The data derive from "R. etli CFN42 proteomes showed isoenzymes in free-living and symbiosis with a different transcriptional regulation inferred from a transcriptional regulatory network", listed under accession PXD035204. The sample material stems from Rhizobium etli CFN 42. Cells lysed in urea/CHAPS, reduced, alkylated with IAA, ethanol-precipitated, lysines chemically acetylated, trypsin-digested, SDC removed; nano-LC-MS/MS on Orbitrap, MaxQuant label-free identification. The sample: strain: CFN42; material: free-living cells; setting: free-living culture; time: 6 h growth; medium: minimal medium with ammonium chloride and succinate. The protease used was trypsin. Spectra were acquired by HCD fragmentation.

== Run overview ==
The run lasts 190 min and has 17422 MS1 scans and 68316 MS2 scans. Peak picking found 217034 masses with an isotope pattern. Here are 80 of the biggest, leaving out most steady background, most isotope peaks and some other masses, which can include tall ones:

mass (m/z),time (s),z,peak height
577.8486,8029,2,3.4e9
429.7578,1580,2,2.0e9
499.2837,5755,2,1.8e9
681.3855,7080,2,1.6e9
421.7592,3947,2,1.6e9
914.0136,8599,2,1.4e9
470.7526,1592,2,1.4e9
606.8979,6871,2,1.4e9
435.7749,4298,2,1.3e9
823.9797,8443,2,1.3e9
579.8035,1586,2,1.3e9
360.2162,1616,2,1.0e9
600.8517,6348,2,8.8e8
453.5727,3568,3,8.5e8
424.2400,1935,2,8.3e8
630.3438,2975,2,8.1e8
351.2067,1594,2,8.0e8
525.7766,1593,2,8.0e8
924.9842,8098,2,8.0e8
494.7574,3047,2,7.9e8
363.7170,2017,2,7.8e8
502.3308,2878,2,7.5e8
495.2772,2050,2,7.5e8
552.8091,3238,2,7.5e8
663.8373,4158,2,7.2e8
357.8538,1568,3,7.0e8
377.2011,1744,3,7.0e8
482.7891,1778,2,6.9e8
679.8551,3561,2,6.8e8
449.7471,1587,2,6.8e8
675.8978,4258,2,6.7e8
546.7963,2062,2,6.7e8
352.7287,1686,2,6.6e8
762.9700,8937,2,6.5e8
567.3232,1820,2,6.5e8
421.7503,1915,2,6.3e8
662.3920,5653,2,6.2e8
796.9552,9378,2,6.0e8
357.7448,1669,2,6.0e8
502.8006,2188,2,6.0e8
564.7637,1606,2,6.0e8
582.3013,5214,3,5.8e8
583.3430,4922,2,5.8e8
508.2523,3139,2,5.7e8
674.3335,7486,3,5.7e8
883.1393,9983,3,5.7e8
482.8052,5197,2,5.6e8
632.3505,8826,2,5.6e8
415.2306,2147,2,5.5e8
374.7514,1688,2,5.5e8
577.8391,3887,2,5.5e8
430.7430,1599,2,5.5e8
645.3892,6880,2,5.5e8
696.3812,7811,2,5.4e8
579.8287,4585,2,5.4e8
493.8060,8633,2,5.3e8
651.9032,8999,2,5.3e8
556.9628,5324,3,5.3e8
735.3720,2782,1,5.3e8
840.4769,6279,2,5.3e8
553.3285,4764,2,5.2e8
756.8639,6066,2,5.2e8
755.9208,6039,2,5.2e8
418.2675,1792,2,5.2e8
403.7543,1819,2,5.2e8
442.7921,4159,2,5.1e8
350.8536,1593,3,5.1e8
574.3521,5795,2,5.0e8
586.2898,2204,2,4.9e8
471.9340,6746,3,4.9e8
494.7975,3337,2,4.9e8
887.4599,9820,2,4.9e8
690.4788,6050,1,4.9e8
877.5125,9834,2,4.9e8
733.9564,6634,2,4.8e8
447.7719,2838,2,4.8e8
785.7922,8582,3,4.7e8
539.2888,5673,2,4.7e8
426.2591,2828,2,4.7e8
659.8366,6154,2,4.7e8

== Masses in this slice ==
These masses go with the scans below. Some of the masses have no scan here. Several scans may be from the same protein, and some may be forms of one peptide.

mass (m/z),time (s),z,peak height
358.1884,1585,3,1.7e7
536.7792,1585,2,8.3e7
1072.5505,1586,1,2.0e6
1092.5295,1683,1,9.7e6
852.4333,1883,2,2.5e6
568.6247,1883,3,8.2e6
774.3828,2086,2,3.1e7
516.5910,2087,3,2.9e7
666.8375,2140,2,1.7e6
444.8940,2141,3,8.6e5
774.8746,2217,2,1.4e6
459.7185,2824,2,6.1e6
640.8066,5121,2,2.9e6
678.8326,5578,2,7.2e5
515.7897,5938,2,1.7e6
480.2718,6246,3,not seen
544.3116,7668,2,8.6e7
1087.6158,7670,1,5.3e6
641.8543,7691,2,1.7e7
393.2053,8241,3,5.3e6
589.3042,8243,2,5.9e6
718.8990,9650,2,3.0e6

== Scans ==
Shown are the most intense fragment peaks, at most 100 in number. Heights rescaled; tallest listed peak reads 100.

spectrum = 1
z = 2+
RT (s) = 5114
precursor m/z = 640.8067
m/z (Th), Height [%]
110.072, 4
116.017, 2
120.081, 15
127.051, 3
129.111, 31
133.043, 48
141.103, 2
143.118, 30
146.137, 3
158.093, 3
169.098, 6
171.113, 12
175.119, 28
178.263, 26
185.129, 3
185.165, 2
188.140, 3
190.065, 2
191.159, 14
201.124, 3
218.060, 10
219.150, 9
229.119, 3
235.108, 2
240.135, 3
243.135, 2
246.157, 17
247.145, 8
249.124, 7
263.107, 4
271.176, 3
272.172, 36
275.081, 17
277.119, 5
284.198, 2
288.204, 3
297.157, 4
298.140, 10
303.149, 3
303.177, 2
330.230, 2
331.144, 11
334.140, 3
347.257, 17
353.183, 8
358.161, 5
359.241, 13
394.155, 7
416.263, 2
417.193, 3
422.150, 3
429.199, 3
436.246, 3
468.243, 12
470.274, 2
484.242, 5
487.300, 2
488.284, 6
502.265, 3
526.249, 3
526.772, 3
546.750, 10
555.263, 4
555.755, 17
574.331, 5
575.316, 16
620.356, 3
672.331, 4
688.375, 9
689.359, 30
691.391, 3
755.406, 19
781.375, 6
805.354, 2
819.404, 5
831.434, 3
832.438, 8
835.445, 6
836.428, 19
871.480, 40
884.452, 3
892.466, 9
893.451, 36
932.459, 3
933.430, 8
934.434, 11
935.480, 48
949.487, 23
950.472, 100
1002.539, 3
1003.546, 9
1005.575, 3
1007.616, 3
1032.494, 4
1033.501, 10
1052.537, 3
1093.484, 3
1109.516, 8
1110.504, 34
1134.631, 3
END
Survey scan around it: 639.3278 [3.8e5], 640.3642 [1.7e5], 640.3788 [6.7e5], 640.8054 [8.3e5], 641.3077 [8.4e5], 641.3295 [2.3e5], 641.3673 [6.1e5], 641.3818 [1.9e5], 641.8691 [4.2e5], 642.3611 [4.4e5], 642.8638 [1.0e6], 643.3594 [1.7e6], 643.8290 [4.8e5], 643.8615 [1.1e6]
Candidates, best first: {"GLC(+57.02)GGFNSQ(+0.98)IAR": "90%", "GLC(+57.02)GGFN(+0.98)SQIAR": "10%"}
Localization is not certain.
From: ATP synthase gamma chain (atpG, B3PQ69)
Fragment ions, taking the likeliest candidate:
mz,ion
950.472,y9+
133.043,immonium C(cam)
893.451,y8+
1110.504,y10+
143.118,a2+
689.359,y6+
175.119,y1+
836.428,y7+
246.157,y2+
275.081,int(C(+57.02)GG)
555.755,y10++
575.316,y5+
120.081,immonium F
359.241,y3+
171.113,b2+
331.144,b3+
218.060,int(C(+57.02)G)
546.750,y10-H2O++
488.284,y4+
819.404,y7-NH3+
672.331,y6-NH3+
303.149,a3+
1093.484,y10-NH3+
158.093,y1-NH3+
422.150,int(C(+57.02)GGF)
932.459,y9-H2O+
185.129,int(IA)
243.135,int(Q(+0.98)I)
190.065,int(C(+57.02)G-CO)
470.274,y4-H2O+

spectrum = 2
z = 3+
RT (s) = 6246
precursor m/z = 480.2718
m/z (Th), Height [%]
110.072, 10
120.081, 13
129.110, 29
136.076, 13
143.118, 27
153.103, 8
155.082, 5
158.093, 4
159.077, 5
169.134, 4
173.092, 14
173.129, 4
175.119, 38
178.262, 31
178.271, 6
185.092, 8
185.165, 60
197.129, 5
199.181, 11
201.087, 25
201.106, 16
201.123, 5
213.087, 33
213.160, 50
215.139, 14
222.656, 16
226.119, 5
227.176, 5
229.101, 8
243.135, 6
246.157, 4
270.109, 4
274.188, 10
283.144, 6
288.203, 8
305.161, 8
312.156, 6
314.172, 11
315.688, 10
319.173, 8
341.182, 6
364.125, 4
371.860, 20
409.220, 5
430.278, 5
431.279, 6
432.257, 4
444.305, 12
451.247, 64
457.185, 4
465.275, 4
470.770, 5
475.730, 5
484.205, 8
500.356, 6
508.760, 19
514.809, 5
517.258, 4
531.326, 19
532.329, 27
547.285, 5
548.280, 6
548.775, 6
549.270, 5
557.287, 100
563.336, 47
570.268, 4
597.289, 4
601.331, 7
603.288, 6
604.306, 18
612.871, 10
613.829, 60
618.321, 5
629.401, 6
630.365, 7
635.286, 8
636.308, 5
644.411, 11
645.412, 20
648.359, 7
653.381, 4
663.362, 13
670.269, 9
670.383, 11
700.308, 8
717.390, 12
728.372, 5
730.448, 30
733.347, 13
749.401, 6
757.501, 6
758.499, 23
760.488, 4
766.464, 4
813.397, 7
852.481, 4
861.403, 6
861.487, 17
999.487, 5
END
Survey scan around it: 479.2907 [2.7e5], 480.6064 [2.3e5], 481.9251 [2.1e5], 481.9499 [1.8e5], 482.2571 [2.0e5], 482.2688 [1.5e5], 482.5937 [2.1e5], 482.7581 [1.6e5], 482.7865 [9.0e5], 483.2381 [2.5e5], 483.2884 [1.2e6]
Candidates, best first: {"IVLPDGVDADIRR": "99%"}
From: Glutathione S-transferase protein (RHE_CH04014, Q2K328)
Fragment ions:
mz,ion
557.287,y10++
451.247,y8++
613.829,y11++
185.165,a2+
213.160,b2+
175.119,y1+
371.860,y10+++
508.760,y9++
222.656,y3++
663.362,y12++
444.305,y3+
315.688,y5++
484.205,int(PDGVD)
630.365,y5+
548.775,y10-NH3++
548.280,y10-H2O++
999.487,y9-NH3+
728.372,y6-NH3+
158.093,y1-NH3+
270.109,int(PDG)

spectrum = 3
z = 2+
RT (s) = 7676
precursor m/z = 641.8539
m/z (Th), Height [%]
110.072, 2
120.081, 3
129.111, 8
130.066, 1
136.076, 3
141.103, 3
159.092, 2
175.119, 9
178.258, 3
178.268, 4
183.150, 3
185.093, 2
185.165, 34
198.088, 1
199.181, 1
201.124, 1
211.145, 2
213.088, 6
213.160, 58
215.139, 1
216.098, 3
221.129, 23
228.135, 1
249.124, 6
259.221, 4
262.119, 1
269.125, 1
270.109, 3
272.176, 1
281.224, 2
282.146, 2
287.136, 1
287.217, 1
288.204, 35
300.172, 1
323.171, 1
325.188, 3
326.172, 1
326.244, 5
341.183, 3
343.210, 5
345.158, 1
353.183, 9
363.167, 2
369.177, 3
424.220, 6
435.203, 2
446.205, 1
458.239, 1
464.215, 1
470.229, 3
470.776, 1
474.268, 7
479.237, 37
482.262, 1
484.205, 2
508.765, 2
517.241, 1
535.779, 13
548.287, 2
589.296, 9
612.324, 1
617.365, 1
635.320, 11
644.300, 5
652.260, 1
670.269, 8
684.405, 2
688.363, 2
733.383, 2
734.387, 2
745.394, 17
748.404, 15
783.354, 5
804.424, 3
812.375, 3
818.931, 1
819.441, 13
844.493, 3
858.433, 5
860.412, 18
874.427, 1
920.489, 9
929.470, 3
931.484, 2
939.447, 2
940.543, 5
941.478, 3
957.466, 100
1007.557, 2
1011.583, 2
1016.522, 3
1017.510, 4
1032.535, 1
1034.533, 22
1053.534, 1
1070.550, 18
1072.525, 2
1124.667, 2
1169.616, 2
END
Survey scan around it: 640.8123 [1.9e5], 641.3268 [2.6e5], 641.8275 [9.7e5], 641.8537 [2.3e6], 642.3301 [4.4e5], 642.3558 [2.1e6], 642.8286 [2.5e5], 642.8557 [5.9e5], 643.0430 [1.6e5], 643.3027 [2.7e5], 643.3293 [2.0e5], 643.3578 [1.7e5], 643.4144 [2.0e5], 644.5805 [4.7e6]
Compared with scan 2, this peptide measures about 156.10 Da lighter. Recurring here: scan 2's b2+ and y1+. Shifted by that mass, divided by the ion's charge: scan 2's y3+ to 288.204 (y2+ here), y5+ to 474.268 (y4+ here), y10++ to 479.237 (y9++ here), y11++ to 535.779 (y10++ here).
Candidates, best first: {"IVLPDGVDADIR": "99%"}
From: Glutathione S-transferase protein (RHE_CH04014, Q2K328)
Fragment ions:
mz,ion
957.466,y9+
213.160,b2+
479.237,y9++
288.204,y2+
185.165,a2+
1070.550,y10+
860.412,y8+
535.779,y10++
175.119,y1+
589.296,y5+
474.268,y4+
213.088,int(PD)
326.244,b3+
183.150,int(LP-CO)
369.177,int(PDGV)
470.229,y9-H2O++
270.109,int(PDG)
484.205,int(PDGVD)
1169.616,y11+
185.093,int(PD-CO)
688.363,y6+
211.145,int(LP)
939.447,y9-H2O+
326.172,int(LPD)

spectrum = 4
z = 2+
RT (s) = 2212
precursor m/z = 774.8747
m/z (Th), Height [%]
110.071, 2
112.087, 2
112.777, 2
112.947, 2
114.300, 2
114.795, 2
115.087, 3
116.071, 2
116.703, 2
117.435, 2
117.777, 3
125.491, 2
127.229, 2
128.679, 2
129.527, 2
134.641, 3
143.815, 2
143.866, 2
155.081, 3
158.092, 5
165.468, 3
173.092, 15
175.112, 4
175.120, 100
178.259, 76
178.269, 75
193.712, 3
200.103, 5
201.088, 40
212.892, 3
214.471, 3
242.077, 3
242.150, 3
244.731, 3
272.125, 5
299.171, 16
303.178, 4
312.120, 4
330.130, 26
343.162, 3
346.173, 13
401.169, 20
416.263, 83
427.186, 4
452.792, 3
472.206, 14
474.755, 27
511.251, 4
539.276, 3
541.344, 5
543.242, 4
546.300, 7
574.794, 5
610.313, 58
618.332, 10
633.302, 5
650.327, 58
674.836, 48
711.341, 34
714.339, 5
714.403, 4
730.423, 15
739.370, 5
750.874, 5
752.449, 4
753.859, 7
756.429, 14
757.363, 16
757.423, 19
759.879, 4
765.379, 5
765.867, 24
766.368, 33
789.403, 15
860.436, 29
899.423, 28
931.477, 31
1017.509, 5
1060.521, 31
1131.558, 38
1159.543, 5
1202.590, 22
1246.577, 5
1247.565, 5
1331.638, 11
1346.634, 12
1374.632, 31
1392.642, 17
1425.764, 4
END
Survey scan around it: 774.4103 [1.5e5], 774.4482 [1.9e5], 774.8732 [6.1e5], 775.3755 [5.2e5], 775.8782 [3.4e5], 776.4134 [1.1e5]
Candidates, best first: {"AQ(+0.98)EAAEAARPYSQR": "99%"}
From: ATP synthase gamma chain (atpG, B3PQ69)
Fragment ions:
mz,ion
175.120,y1+
610.313,y11++
650.327,y5+
674.836,y12++
201.088,b2+
1131.558,y10-NH3+
766.368,precursor-NH3++
1060.521,y9-NH3+
931.477,y8-NH3+
1374.632,b13+
860.436,y7-NH3+
899.423,b9+
474.755,y8++
330.130,b3+
765.867,precursor-H2O++
1202.590,y11-NH3+
401.169,b4+
173.092,a2+
789.403,y6-NH3+
472.206,b5+
1346.634,a13+
1331.638,y12-NH3+
158.092,y1-NH3+
633.302,y5-NH3+
1246.577,b12+
574.794,y10++
1159.543,b11+
272.125,int(EAA)
303.178,y2+
312.120,b3-H2O+
539.276,y9++
343.162,int(AAEA)
112.087,immonium R-NH3

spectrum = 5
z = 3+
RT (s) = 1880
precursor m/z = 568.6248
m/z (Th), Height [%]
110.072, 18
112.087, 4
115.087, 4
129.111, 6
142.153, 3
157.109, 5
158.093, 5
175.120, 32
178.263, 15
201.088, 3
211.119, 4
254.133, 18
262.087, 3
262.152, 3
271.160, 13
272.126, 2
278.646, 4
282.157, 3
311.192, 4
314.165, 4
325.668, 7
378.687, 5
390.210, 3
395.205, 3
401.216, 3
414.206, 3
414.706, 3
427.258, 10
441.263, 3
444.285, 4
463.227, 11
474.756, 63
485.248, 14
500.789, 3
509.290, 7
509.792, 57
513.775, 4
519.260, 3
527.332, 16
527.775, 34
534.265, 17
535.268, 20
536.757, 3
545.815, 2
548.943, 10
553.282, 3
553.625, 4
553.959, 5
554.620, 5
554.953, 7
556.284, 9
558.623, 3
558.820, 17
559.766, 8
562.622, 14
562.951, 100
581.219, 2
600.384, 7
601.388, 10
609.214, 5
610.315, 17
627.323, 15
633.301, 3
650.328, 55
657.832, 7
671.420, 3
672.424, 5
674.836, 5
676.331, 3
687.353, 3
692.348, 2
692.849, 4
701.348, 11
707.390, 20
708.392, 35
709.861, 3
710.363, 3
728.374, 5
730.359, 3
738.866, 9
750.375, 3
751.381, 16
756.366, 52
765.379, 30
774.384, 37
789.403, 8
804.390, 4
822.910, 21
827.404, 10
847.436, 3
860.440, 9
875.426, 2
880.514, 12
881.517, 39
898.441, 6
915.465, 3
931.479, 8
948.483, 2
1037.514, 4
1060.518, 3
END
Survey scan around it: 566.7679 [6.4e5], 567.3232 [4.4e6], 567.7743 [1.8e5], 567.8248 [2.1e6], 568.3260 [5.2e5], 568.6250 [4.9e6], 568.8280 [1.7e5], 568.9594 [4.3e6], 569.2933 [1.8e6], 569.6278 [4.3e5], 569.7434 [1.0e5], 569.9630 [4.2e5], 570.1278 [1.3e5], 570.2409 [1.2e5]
Relative to scan 4, this peptide measures about 155.12 Da heavier. Recurring here: scan 4's y1+, y5+, y8++, y11++ and y12++. Shifted by that mass: that scan's b3+ to 485.248 (b4+ here), b4+ to 556.284 (b5+ here), b5+ to 627.323 (b6+ here).
Candidates, best first: {"RAQEAAEAARPYSQR": "99%"}
From: ATP synthase gamma chain (atpG, B3PQ69)
Fragment ions:
mz,ion
562.951,precursor-NH3+++
474.756,y8++
650.328,y5+
756.366,b7+
774.384,y14++
527.775,b10++
175.120,y1+
765.379,b14++
535.268,y4-H2O+
610.315,y11++
627.323,b6+
562.622,precursor-H2O+++
485.248,b4+
701.348,b13++
827.404,b8+
860.440,y7-NH3+
556.284,b5+
738.866,y13++
789.403,y6-NH3+
931.479,y8-NH3+
657.832,b12++
325.668,y5++
898.441,b9+
728.374,a7+
157.109,y1-H2O+
378.687,b7++
158.093,y1-NH3+
674.836,y12++
278.646,b5++
112.087,immonium R-NH3
692.849,b13-H2O++ 13C
211.119,b2-NH3+
1037.514,b10-NH3+
314.165,b6++
201.088,int(EA)
390.210,y3+
519.260,b10-NH3++
1060.518,y9-NH3+
395.205,y6-NH3++
730.359,y13-NH3++
633.301,y5-NH3+
414.706,b8++ 13C
414.206,b8++
692.348,b13-H2O++
272.126,int(EAA)

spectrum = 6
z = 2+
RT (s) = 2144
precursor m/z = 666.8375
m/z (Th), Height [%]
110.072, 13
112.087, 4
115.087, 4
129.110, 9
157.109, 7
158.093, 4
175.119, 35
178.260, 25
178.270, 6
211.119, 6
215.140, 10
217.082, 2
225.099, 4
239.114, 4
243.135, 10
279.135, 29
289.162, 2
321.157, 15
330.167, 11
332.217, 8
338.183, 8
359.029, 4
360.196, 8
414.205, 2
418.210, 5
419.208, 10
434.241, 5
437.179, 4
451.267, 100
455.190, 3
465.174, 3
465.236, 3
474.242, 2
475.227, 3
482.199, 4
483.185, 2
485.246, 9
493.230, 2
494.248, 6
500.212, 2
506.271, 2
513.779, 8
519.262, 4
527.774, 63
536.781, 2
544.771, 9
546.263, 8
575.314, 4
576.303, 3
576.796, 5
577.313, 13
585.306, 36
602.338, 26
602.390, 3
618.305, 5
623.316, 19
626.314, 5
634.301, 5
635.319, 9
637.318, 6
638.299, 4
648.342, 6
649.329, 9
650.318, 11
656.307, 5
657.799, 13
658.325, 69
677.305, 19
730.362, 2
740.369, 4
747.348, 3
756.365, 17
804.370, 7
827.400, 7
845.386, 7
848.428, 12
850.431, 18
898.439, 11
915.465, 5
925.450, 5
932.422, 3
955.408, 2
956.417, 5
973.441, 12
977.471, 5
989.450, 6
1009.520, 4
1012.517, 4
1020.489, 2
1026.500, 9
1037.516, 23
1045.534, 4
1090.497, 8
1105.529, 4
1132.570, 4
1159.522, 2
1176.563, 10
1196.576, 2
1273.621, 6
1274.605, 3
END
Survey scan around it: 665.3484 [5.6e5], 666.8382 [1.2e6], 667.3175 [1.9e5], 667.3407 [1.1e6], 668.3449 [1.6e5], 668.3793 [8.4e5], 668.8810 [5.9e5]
Against scan 5, this peptide measures about 371.19 Da lighter. The peaks in common include that scan's b4+, b7+, b8+, b8++, b9+ and b10++. Shifted by that mass: scan 5's y5+ to 279.135 (y2+ here).
Candidates, best first: {"RAQEAAEAARPY": "99%"}
From: ATP synthase gamma chain (atpG, B3PQ69)
Fragment ions:
mz,ion
658.325,precursor-NH3++
527.774,b10++
279.135,y2+
1037.516,b10-NH3+
756.365,b7+
577.313,y5+
848.428,y8+
898.439,b9+
1176.563,y11+
485.246,b4+
827.400,b8+
211.119,b2-NH3+
418.210,y3-NH3+
977.471,y9+
1105.529,y10+
112.087,immonium R-NH3
519.262,b10-NH3++
576.303,b11++
414.205,b8++
506.271,y4+

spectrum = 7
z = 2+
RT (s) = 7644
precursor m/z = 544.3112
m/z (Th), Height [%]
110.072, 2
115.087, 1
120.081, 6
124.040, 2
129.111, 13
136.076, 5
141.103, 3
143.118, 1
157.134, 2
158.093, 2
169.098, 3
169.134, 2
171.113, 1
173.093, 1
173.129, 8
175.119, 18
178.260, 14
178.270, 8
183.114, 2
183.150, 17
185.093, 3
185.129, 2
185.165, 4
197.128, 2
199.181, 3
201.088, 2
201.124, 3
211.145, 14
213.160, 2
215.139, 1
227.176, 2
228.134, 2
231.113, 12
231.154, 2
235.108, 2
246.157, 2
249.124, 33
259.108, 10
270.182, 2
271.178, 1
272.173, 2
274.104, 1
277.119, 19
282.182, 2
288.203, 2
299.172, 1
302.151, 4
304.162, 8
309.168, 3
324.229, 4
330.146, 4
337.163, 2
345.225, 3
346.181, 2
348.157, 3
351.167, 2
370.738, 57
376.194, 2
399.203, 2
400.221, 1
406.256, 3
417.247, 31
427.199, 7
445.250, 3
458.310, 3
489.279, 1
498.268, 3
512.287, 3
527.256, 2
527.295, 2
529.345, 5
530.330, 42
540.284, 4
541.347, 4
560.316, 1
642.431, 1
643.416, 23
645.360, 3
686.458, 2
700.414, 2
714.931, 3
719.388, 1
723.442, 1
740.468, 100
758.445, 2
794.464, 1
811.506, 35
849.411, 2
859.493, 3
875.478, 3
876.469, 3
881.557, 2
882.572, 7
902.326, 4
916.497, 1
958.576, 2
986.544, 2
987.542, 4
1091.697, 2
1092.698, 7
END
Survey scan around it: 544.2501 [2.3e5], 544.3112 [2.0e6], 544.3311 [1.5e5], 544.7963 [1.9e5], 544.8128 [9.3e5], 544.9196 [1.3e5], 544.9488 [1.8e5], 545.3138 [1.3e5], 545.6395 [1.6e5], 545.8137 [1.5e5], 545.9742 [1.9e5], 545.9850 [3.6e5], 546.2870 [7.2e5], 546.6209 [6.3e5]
Candidates, best first: {"EFAPLIIER": "99%"}
From: a variant or close relative of ATP synthase gamma chain (atpG, B3PQ69)
Fragment ions:
mz,ion
740.468,y6+
370.738,y6++
530.330,y4+
811.506,y7+
249.124,a2+
417.247,y3+
643.416,y5+
277.119,b2+
175.119,y1+
183.150,int(PL-CO)
211.145,int(PL)
259.108,b2-H2O+
304.162,y2+
427.199,b4-H2O+
120.081,immonium F
324.229,int(PLI)
540.284,b5-H2O+
330.146,b3-H2O+
199.181,int(LI-CO)
348.157,b3+
406.256,y7++
141.103,int(AP-CO)
169.098,int(AP)
282.182,int(APL)
958.576,y8+
158.093,y1-NH3+
227.176,int(LI)
723.442,y6-NH3+
400.221,y3-NH3+
Probable second peptide in the scan: SLAAGHPLPAAIALVAR (3+, m/z 543.33): b2+ 201.124, y2+ 246.157, y3+ 345.225, y4+ 458.310, y5+ 529.345, y6+ 642.431, y9+ 881.557, b11+ 986.544, y11+ 1091.697

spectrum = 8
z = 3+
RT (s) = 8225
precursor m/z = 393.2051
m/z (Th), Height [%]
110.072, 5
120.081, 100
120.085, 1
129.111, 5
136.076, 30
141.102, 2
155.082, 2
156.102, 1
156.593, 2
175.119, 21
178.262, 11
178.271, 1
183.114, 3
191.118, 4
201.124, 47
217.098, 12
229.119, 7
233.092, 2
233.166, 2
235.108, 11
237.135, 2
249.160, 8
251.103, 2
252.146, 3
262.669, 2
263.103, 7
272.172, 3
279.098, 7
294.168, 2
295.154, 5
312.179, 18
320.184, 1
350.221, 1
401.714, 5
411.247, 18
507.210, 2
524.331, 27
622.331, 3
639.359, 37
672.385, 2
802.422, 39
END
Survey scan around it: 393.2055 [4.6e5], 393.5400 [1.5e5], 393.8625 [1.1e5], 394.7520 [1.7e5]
Candidates, best first: {"FDIYDLVHR": "99%"}
From: Glutathione S-transferase protein (RHE_CH04014, Q2K328)
Fragment ions:
mz,ion
120.081,immonium F
201.124,int(DI-CO)
802.422,y6+
639.359,y5+
136.076,immonium Y
524.331,y4+
175.119,y1+
411.247,y3+
312.179,y2+
235.108,a2+
229.119,int(DI)
279.098,int(YD)
263.103,b2+
401.714,y6++
295.154,y2-NH3+
110.072,immonium H
622.331,y5-NH3+
251.103,int(YD-CO)
156.593,y2++
262.669,y4++
237.135,int(VH)
507.210,int(DIYD)
294.168,y2-H2O+
320.184,y5++
350.221,int(LVH)

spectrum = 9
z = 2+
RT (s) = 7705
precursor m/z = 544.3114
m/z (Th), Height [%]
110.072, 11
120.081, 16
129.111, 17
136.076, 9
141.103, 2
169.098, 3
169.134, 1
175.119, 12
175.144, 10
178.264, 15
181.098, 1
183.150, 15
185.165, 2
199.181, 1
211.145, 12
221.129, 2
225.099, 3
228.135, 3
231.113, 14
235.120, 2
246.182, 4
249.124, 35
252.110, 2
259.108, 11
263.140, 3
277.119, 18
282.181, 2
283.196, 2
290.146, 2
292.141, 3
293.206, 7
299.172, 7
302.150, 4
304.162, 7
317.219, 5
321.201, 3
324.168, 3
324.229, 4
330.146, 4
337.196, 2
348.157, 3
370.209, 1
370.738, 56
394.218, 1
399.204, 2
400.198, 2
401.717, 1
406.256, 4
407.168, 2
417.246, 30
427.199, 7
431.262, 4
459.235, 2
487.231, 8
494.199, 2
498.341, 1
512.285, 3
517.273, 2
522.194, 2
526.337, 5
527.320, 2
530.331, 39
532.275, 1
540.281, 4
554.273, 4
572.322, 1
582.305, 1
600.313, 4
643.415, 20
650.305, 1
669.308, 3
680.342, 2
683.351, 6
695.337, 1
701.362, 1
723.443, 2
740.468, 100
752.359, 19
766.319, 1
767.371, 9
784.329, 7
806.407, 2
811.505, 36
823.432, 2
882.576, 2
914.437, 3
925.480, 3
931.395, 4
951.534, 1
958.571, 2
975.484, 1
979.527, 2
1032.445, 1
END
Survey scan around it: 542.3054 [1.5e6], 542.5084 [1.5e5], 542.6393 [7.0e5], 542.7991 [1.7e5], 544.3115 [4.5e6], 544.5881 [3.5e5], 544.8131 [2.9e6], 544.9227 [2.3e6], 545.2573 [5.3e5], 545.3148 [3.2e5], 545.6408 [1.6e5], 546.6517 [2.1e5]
Same precursor as scan 7. The peaks in common include that scan's y3+, y4+, y5+, y6+, y6++, y7+, y7++ and y8+.
Candidates, best first: {"EFAPLIIER": "99%"}
From: a variant or close relative of ATP synthase gamma chain (atpG, B3PQ69)
Fragment ions:
mz,ion
740.468,y6+
370.738,y6++
530.331,y4+
811.505,y7+
249.124,a2+
417.246,y3+
643.415,y5+
277.119,b2+
120.081,immonium F
183.150,int(PL-CO)
175.119,y1+
211.145,int(PL)
259.108,b2-H2O+
427.199,b4-H2O+
304.162,y2+
330.146,b3-H2O+
540.281,b5-H2O+
406.256,y7++
324.229,int(PLI)
169.098,int(AP)
348.157,b3+
282.181,int(APL)
141.103,int(AP-CO)
723.443,y6-NH3+
958.571,y8+

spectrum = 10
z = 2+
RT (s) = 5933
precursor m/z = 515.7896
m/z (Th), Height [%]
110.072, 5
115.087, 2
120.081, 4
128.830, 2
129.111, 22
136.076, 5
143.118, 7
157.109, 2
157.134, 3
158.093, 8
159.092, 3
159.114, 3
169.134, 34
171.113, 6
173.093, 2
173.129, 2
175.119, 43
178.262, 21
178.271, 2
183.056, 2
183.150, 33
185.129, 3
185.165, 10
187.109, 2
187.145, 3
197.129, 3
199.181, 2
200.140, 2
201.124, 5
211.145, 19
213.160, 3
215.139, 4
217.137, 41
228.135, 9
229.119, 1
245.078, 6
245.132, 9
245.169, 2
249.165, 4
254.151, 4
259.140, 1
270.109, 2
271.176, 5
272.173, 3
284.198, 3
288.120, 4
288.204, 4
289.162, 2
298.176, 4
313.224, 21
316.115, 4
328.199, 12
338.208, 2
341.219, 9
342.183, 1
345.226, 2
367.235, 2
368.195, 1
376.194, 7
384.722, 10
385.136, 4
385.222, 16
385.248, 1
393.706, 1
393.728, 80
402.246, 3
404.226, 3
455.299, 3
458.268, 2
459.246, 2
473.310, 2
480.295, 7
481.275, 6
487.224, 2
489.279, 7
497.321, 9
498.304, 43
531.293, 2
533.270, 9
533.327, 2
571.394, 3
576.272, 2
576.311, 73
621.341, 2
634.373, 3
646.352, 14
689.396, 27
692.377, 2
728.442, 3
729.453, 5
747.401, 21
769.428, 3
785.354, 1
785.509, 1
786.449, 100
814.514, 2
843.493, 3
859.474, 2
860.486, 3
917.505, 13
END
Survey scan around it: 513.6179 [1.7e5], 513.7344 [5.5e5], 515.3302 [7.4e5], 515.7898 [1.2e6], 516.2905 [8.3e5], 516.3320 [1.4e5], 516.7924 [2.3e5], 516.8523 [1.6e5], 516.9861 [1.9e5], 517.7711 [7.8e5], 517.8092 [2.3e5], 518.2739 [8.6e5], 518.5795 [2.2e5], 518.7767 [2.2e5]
Candidates, best first: {"LMPLSLSNR": "99%"}
From: Transglutaminase-like protein (RHE_CH03591, Q2K490)
Fragment ions:
mz,ion
786.449,y7+
393.728,y7++
576.311,y5+
175.119,y1+
217.137,a2+
183.150,int(PL-CO)
689.396,y6+
211.145,int(PL)
384.722,y7-H2O++
245.132,b2+
158.093,y1-NH3+
376.194,y3+
489.279,y4+
201.124,int(LS)
298.176,int(PLS)
769.428,y7-NH3+
459.246,y8++
157.109,y1-H2O+
289.162,y2+
173.129,int(LS-CO)
342.183,b3+

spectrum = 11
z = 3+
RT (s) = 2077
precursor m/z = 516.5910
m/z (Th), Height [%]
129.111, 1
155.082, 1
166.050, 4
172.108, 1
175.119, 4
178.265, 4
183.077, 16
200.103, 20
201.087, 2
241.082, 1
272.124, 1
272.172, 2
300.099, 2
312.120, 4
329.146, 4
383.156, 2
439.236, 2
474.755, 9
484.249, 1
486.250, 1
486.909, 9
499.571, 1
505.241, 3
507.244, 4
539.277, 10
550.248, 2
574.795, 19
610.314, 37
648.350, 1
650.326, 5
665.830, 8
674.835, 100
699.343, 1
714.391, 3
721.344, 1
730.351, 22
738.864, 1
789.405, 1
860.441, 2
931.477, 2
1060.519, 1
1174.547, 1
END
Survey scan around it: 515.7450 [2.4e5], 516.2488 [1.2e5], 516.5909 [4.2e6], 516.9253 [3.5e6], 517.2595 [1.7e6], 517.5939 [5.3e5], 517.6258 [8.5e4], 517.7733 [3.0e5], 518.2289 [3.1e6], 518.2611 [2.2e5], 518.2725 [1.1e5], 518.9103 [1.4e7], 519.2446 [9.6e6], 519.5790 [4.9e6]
Compared with scan 4, the neutral mass is about 0.98 Da lighter. Recurring here: scan 4's y1+, y5+, y8++, y9++, y10++, y11++ and y12++. Moved by the same mass: that scan's b2+ to 200.103, b3+ to 329.146.
Candidates, best first: {"AQEAAEAARPYSQR": "99%"}
From: ATP synthase gamma chain (atpG, B3PQ69)
Fragment ions:
mz,ion
674.835,y12++
610.314,y11++
730.351,y13-NH3++
200.103,b2+
574.795,y10++
183.077,b2-NH3+
539.277,y9++
474.755,y8++
665.830,y12-H2O++
650.326,y5+
175.119,y1+
312.120,b3-NH3+
329.146,b3+
439.236,y7++
860.441,y7-NH3+
383.156,b4-NH3+
201.087,int(EA)
931.477,y8-NH3+
738.864,y13++
789.405,y6-NH3+
272.124,int(EAA)
1060.519,y9-NH3+
172.108,a2+

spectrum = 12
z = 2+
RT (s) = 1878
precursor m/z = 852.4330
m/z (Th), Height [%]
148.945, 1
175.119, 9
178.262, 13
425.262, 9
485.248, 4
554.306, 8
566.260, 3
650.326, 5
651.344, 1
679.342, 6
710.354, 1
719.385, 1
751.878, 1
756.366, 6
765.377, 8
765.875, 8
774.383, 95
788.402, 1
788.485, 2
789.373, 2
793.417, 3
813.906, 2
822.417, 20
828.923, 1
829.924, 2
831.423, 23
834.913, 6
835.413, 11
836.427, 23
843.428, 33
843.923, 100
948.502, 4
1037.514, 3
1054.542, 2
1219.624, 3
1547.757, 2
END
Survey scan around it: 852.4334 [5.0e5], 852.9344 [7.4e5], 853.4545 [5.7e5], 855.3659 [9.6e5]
The same neutral mass as scan 5, at another charge and at about the same time. The peaks in common include scan 5's b4+, b7+, b14++, y1+, y5+ and y14++.
Candidates, best first: {"RAQEAAEAARPYSQR": "90%"}
From: ATP synthase gamma chain (atpG, B3PQ69)
Fragment ions:
mz,ion
843.923,precursor-NH3++
774.383,y14++
843.428,precursor-H2O++
175.119,y1+
765.875,y14-NH3++
765.377,b14++
756.366,b7+
650.326,y5+
485.248,b4+
948.502,y8+
1219.624,y11+
1037.514,b10-NH3+
1547.757,y14+
1054.542,b10+

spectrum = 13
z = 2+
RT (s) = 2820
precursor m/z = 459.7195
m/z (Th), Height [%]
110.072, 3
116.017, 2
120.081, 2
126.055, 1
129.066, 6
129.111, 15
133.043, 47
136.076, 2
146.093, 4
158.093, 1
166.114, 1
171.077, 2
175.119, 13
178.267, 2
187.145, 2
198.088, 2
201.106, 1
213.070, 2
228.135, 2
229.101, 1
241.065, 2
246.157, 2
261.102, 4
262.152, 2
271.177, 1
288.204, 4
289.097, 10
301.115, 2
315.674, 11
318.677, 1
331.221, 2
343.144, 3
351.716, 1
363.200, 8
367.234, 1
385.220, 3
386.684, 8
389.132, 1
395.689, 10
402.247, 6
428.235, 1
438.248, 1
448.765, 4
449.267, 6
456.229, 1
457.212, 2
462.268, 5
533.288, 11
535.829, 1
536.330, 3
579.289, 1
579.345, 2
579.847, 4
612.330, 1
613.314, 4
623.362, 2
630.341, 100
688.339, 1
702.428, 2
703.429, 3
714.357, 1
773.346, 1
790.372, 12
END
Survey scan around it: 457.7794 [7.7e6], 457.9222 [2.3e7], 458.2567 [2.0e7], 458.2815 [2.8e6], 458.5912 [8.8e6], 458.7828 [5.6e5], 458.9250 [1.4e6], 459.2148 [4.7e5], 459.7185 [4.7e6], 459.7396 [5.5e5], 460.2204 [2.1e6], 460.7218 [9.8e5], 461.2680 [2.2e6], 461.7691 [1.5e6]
Candidates, best first: {"GAC(+57.02)PMNIR": "99%"}
From: Glutathione S-transferase protein (RHE_CH04014, Q2K328)
Fragment ions:
mz,ion
630.341,y5+
133.043,immonium C(cam)
175.119,y1+
790.372,y6+
533.288,y4+
315.674,y5++
289.097,b3+
395.689,y6++
129.066,b2+
402.247,y3+
613.314,y5-NH3+
261.102,a3+
288.204,y2+
343.144,int(PMN)
385.220,y3-NH3+
228.135,int(NI)
456.229,int(PMNI)
201.106,int(PM-CO)
271.177,y2-NH3+
158.093,y1-NH3+
773.346,y6-NH3+
389.132,int(C(+57.02)PM)
229.101,int(PM)

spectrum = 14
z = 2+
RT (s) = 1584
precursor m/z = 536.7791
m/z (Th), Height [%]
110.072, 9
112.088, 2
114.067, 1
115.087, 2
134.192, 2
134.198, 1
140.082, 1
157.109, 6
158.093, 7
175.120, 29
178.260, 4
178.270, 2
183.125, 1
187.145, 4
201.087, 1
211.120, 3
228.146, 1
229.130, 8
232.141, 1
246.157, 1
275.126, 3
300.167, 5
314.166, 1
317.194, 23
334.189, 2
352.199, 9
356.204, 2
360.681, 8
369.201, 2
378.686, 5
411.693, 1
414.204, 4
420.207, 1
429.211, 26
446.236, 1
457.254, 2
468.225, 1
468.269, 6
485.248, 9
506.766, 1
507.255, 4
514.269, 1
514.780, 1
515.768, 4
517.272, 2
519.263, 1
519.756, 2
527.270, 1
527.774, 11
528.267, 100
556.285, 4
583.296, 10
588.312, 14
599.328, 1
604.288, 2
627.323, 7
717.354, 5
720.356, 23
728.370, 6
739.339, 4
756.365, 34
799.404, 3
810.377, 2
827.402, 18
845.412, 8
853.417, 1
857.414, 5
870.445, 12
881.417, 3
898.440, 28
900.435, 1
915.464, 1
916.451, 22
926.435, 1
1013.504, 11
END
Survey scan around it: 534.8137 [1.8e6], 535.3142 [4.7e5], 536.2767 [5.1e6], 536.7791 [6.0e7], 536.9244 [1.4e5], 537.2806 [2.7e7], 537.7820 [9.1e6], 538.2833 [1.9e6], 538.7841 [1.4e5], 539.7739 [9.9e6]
Against scan 6, this peptide measures about 260.12 Da lighter. Recurring here: that scan's b4+, b7+, b8+, b8++ and b9+. Shifted by that mass: scan 6's y4+ to 246.157 (y2+ here), y5+ to 317.194 (y3+ here), y8+ to 588.312 (y6+ here), y9+ to 717.354 (y7+ here), y10+ to 845.412 (y8+ here).
Candidates, best first: {"RAQEAAEAAR": "99%"}
From: ATP synthase gamma chain (atpG, B3PQ69)
Fragment ions:
mz,ion
528.267,precursor-NH3++
756.365,b7+
175.120,y1+
898.440,b9+
429.211,y4-NH3+
317.194,y3+
916.451,y9+
827.402,b8+
588.312,y6+
870.445,a9+
527.774,precursor-H2O++
485.248,b4+
845.412,y8+
229.130,y2-NH3+
627.323,b6+
158.093,y1-NH3+
157.109,y1-H2O+
728.370,a7+
378.686,b7++
717.354,y7+
300.167,y3-NH3+
739.339,b7-NH3+
414.204,b8++
556.285,b5+
881.417,b9-NH3+
211.120,b2-NH3+
799.404,a8+
810.377,b8-NH3+
517.272,y5+
112.088,immonium R-NH3
457.254,a4+
356.204,b3+
314.166,b6++
468.225,b4-NH3+
228.146,b2+
246.157,y2+
201.087,int(EA)
599.328,a6+
446.236,y4+

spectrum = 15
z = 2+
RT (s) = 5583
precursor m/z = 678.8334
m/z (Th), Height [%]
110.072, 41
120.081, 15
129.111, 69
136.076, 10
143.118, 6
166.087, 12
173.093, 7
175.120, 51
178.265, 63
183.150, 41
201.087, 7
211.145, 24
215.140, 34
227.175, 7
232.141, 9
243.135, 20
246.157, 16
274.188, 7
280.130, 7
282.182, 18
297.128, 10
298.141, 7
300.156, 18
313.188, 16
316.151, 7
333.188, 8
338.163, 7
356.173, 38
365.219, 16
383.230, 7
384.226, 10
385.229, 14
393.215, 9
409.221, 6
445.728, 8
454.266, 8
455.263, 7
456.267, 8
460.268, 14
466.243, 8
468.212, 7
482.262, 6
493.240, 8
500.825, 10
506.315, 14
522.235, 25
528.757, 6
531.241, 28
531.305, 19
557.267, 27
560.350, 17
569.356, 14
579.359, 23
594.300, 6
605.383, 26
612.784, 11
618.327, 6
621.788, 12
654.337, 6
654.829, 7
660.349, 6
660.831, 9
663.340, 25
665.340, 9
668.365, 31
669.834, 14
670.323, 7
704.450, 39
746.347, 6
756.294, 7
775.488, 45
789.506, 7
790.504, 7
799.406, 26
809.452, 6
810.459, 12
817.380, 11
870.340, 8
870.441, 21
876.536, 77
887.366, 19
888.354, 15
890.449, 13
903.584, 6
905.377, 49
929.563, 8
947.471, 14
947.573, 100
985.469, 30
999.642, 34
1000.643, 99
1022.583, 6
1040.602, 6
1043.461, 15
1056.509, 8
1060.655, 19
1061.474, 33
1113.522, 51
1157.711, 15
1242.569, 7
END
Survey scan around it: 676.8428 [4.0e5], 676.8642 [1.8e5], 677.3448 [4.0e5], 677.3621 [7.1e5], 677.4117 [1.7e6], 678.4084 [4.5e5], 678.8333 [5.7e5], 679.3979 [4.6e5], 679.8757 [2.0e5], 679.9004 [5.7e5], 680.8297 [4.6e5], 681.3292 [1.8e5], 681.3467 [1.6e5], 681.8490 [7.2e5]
Candidates, best first: {"LEGADAMHAWVR selected as M+1": "99%"}
From: Transglutaminase-like protein (RHE_CH03591, Q2K490)
Fragment ions:
mz,ion
175.120,y1+
1113.522,y10+
110.072,immonium H
215.140,a2+
668.365,y5+
985.469,y8+
799.406,y6+
870.441,y7+
243.135,b2+
531.305,y4+
300.156,b3+
460.268,y3+
621.788,y11++
612.784,y11-H2O++
493.240,y8++
1056.509,y9+
468.212,b5-H2O+
274.188,y2+
1242.569,y11+
528.757,y9++

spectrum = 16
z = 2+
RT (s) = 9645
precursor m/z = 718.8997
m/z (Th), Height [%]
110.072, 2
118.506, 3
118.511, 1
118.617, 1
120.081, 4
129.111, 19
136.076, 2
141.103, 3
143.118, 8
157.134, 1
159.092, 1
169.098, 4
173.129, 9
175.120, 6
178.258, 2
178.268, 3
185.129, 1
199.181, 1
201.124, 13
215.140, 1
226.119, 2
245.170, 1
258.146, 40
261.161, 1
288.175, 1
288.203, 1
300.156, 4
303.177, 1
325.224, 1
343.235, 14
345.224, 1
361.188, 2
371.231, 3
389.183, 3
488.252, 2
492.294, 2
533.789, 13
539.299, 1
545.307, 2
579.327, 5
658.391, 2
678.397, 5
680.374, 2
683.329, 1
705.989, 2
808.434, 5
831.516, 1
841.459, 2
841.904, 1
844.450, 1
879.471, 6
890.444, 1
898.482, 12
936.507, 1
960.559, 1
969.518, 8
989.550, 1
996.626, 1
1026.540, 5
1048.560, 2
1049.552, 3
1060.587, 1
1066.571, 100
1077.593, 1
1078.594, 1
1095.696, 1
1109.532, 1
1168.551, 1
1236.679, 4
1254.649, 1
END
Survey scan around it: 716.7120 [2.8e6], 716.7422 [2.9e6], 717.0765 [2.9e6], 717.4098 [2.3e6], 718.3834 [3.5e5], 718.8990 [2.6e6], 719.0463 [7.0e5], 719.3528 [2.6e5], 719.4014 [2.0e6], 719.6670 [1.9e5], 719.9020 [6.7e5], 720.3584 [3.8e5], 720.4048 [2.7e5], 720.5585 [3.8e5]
Candidates, best first: {"SLGIPAGYVSGFLR": "99%"}
From: Transglutaminase-like protein (RHE_CH03591, Q2K490)
Fragment ions:
mz,ion
1066.571,y10+
258.146,b3+
343.235,a4+
201.124,b2+
533.789,y10++
898.482,y8+
173.129,a2+
969.518,y9+
175.120,y1+
579.327,y5+
678.397,y6+
120.081,immonium F
1236.679,y12+
169.098,int(PA)
389.183,int(PAGY)
371.231,b4+
1049.552,y10-NH3+
141.103,int(PA-CO)
136.076,immonium Y
226.119,int(PAG)
841.459,y7+
488.252,int(PAGYV)
1048.560,y10-H2O+
492.294,y4+
261.161,int(FL)
288.203,y2+

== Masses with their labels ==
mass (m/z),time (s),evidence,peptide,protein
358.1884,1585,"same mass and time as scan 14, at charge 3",RAQEAAEAAR,atpG
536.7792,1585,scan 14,RAQEAAEAAR,atpG
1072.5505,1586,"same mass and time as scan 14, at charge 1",RAQEAAEAAR,atpG
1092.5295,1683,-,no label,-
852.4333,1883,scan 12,RAQEAAEAARPYSQR,atpG
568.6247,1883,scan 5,RAQEAAEAARPYSQR,atpG
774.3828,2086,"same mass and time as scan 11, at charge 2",AQEAAEAARPYSQR,atpG
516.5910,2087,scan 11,AQEAAEAARPYSQR,atpG
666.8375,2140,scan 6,RAQEAAEAARPY,atpG
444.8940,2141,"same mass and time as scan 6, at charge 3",RAQEAAEAARPY,atpG
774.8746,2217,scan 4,AQ(+0.98)EAAEAARPYSQR,atpG
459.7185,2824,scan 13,GAC(+57.02)PMNIR,Glutathione S-transferase protein (Q2K328)
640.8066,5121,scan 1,GLC(+57.02)GGFNSQ(+0.98)IAR (site uncertain),atpG
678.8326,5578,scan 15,LEGADAMHAWVR selected as M+1,Transglutaminase-like protein (Q2K490)
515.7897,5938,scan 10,LMPLSLSNR,Transglutaminase-like protein (Q2K490)
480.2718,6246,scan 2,IVLPDGVDADIRR,Glutathione S-transferase protein (Q2K328)
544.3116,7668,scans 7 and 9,EFAPLIIER,a variant or close relative of atpG
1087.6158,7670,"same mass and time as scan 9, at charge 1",EFAPLIIER,a variant or close relative of atpG
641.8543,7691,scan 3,IVLPDGVDADIR,Glutathione S-transferase protein (Q2K328)
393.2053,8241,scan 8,FDIYDLVHR,Glutathione S-transferase protein (Q2K328)
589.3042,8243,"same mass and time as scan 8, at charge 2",FDIYDLVHR,Glutathione S-transferase protein (Q2K328)
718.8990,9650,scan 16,SLGIPAGYVSGFLR,Transglutaminase-like protein (Q2K490)

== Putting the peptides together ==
- Scans 1, 4, 5, 6, 7, 9, 11, 12 and 14: 6 peptides of ATP synthase gamma chain (atpG, B3PQ69) or of its close relatives.
- Scans 2, 3, 8 and 13: 4 peptides of Glutathione S-transferase protein (RHE_CH04014, Q2K328). These scans cover residues 112-119, 125-137 and 172-180 of its 215 residues.
- Scans 10, 15 and 16: 3 peptides of Transglutaminase-like protein (RHE_CH03591, Q2K490). These scans cover residues 18-26, 189-202 and 212-223 of its 284 residues.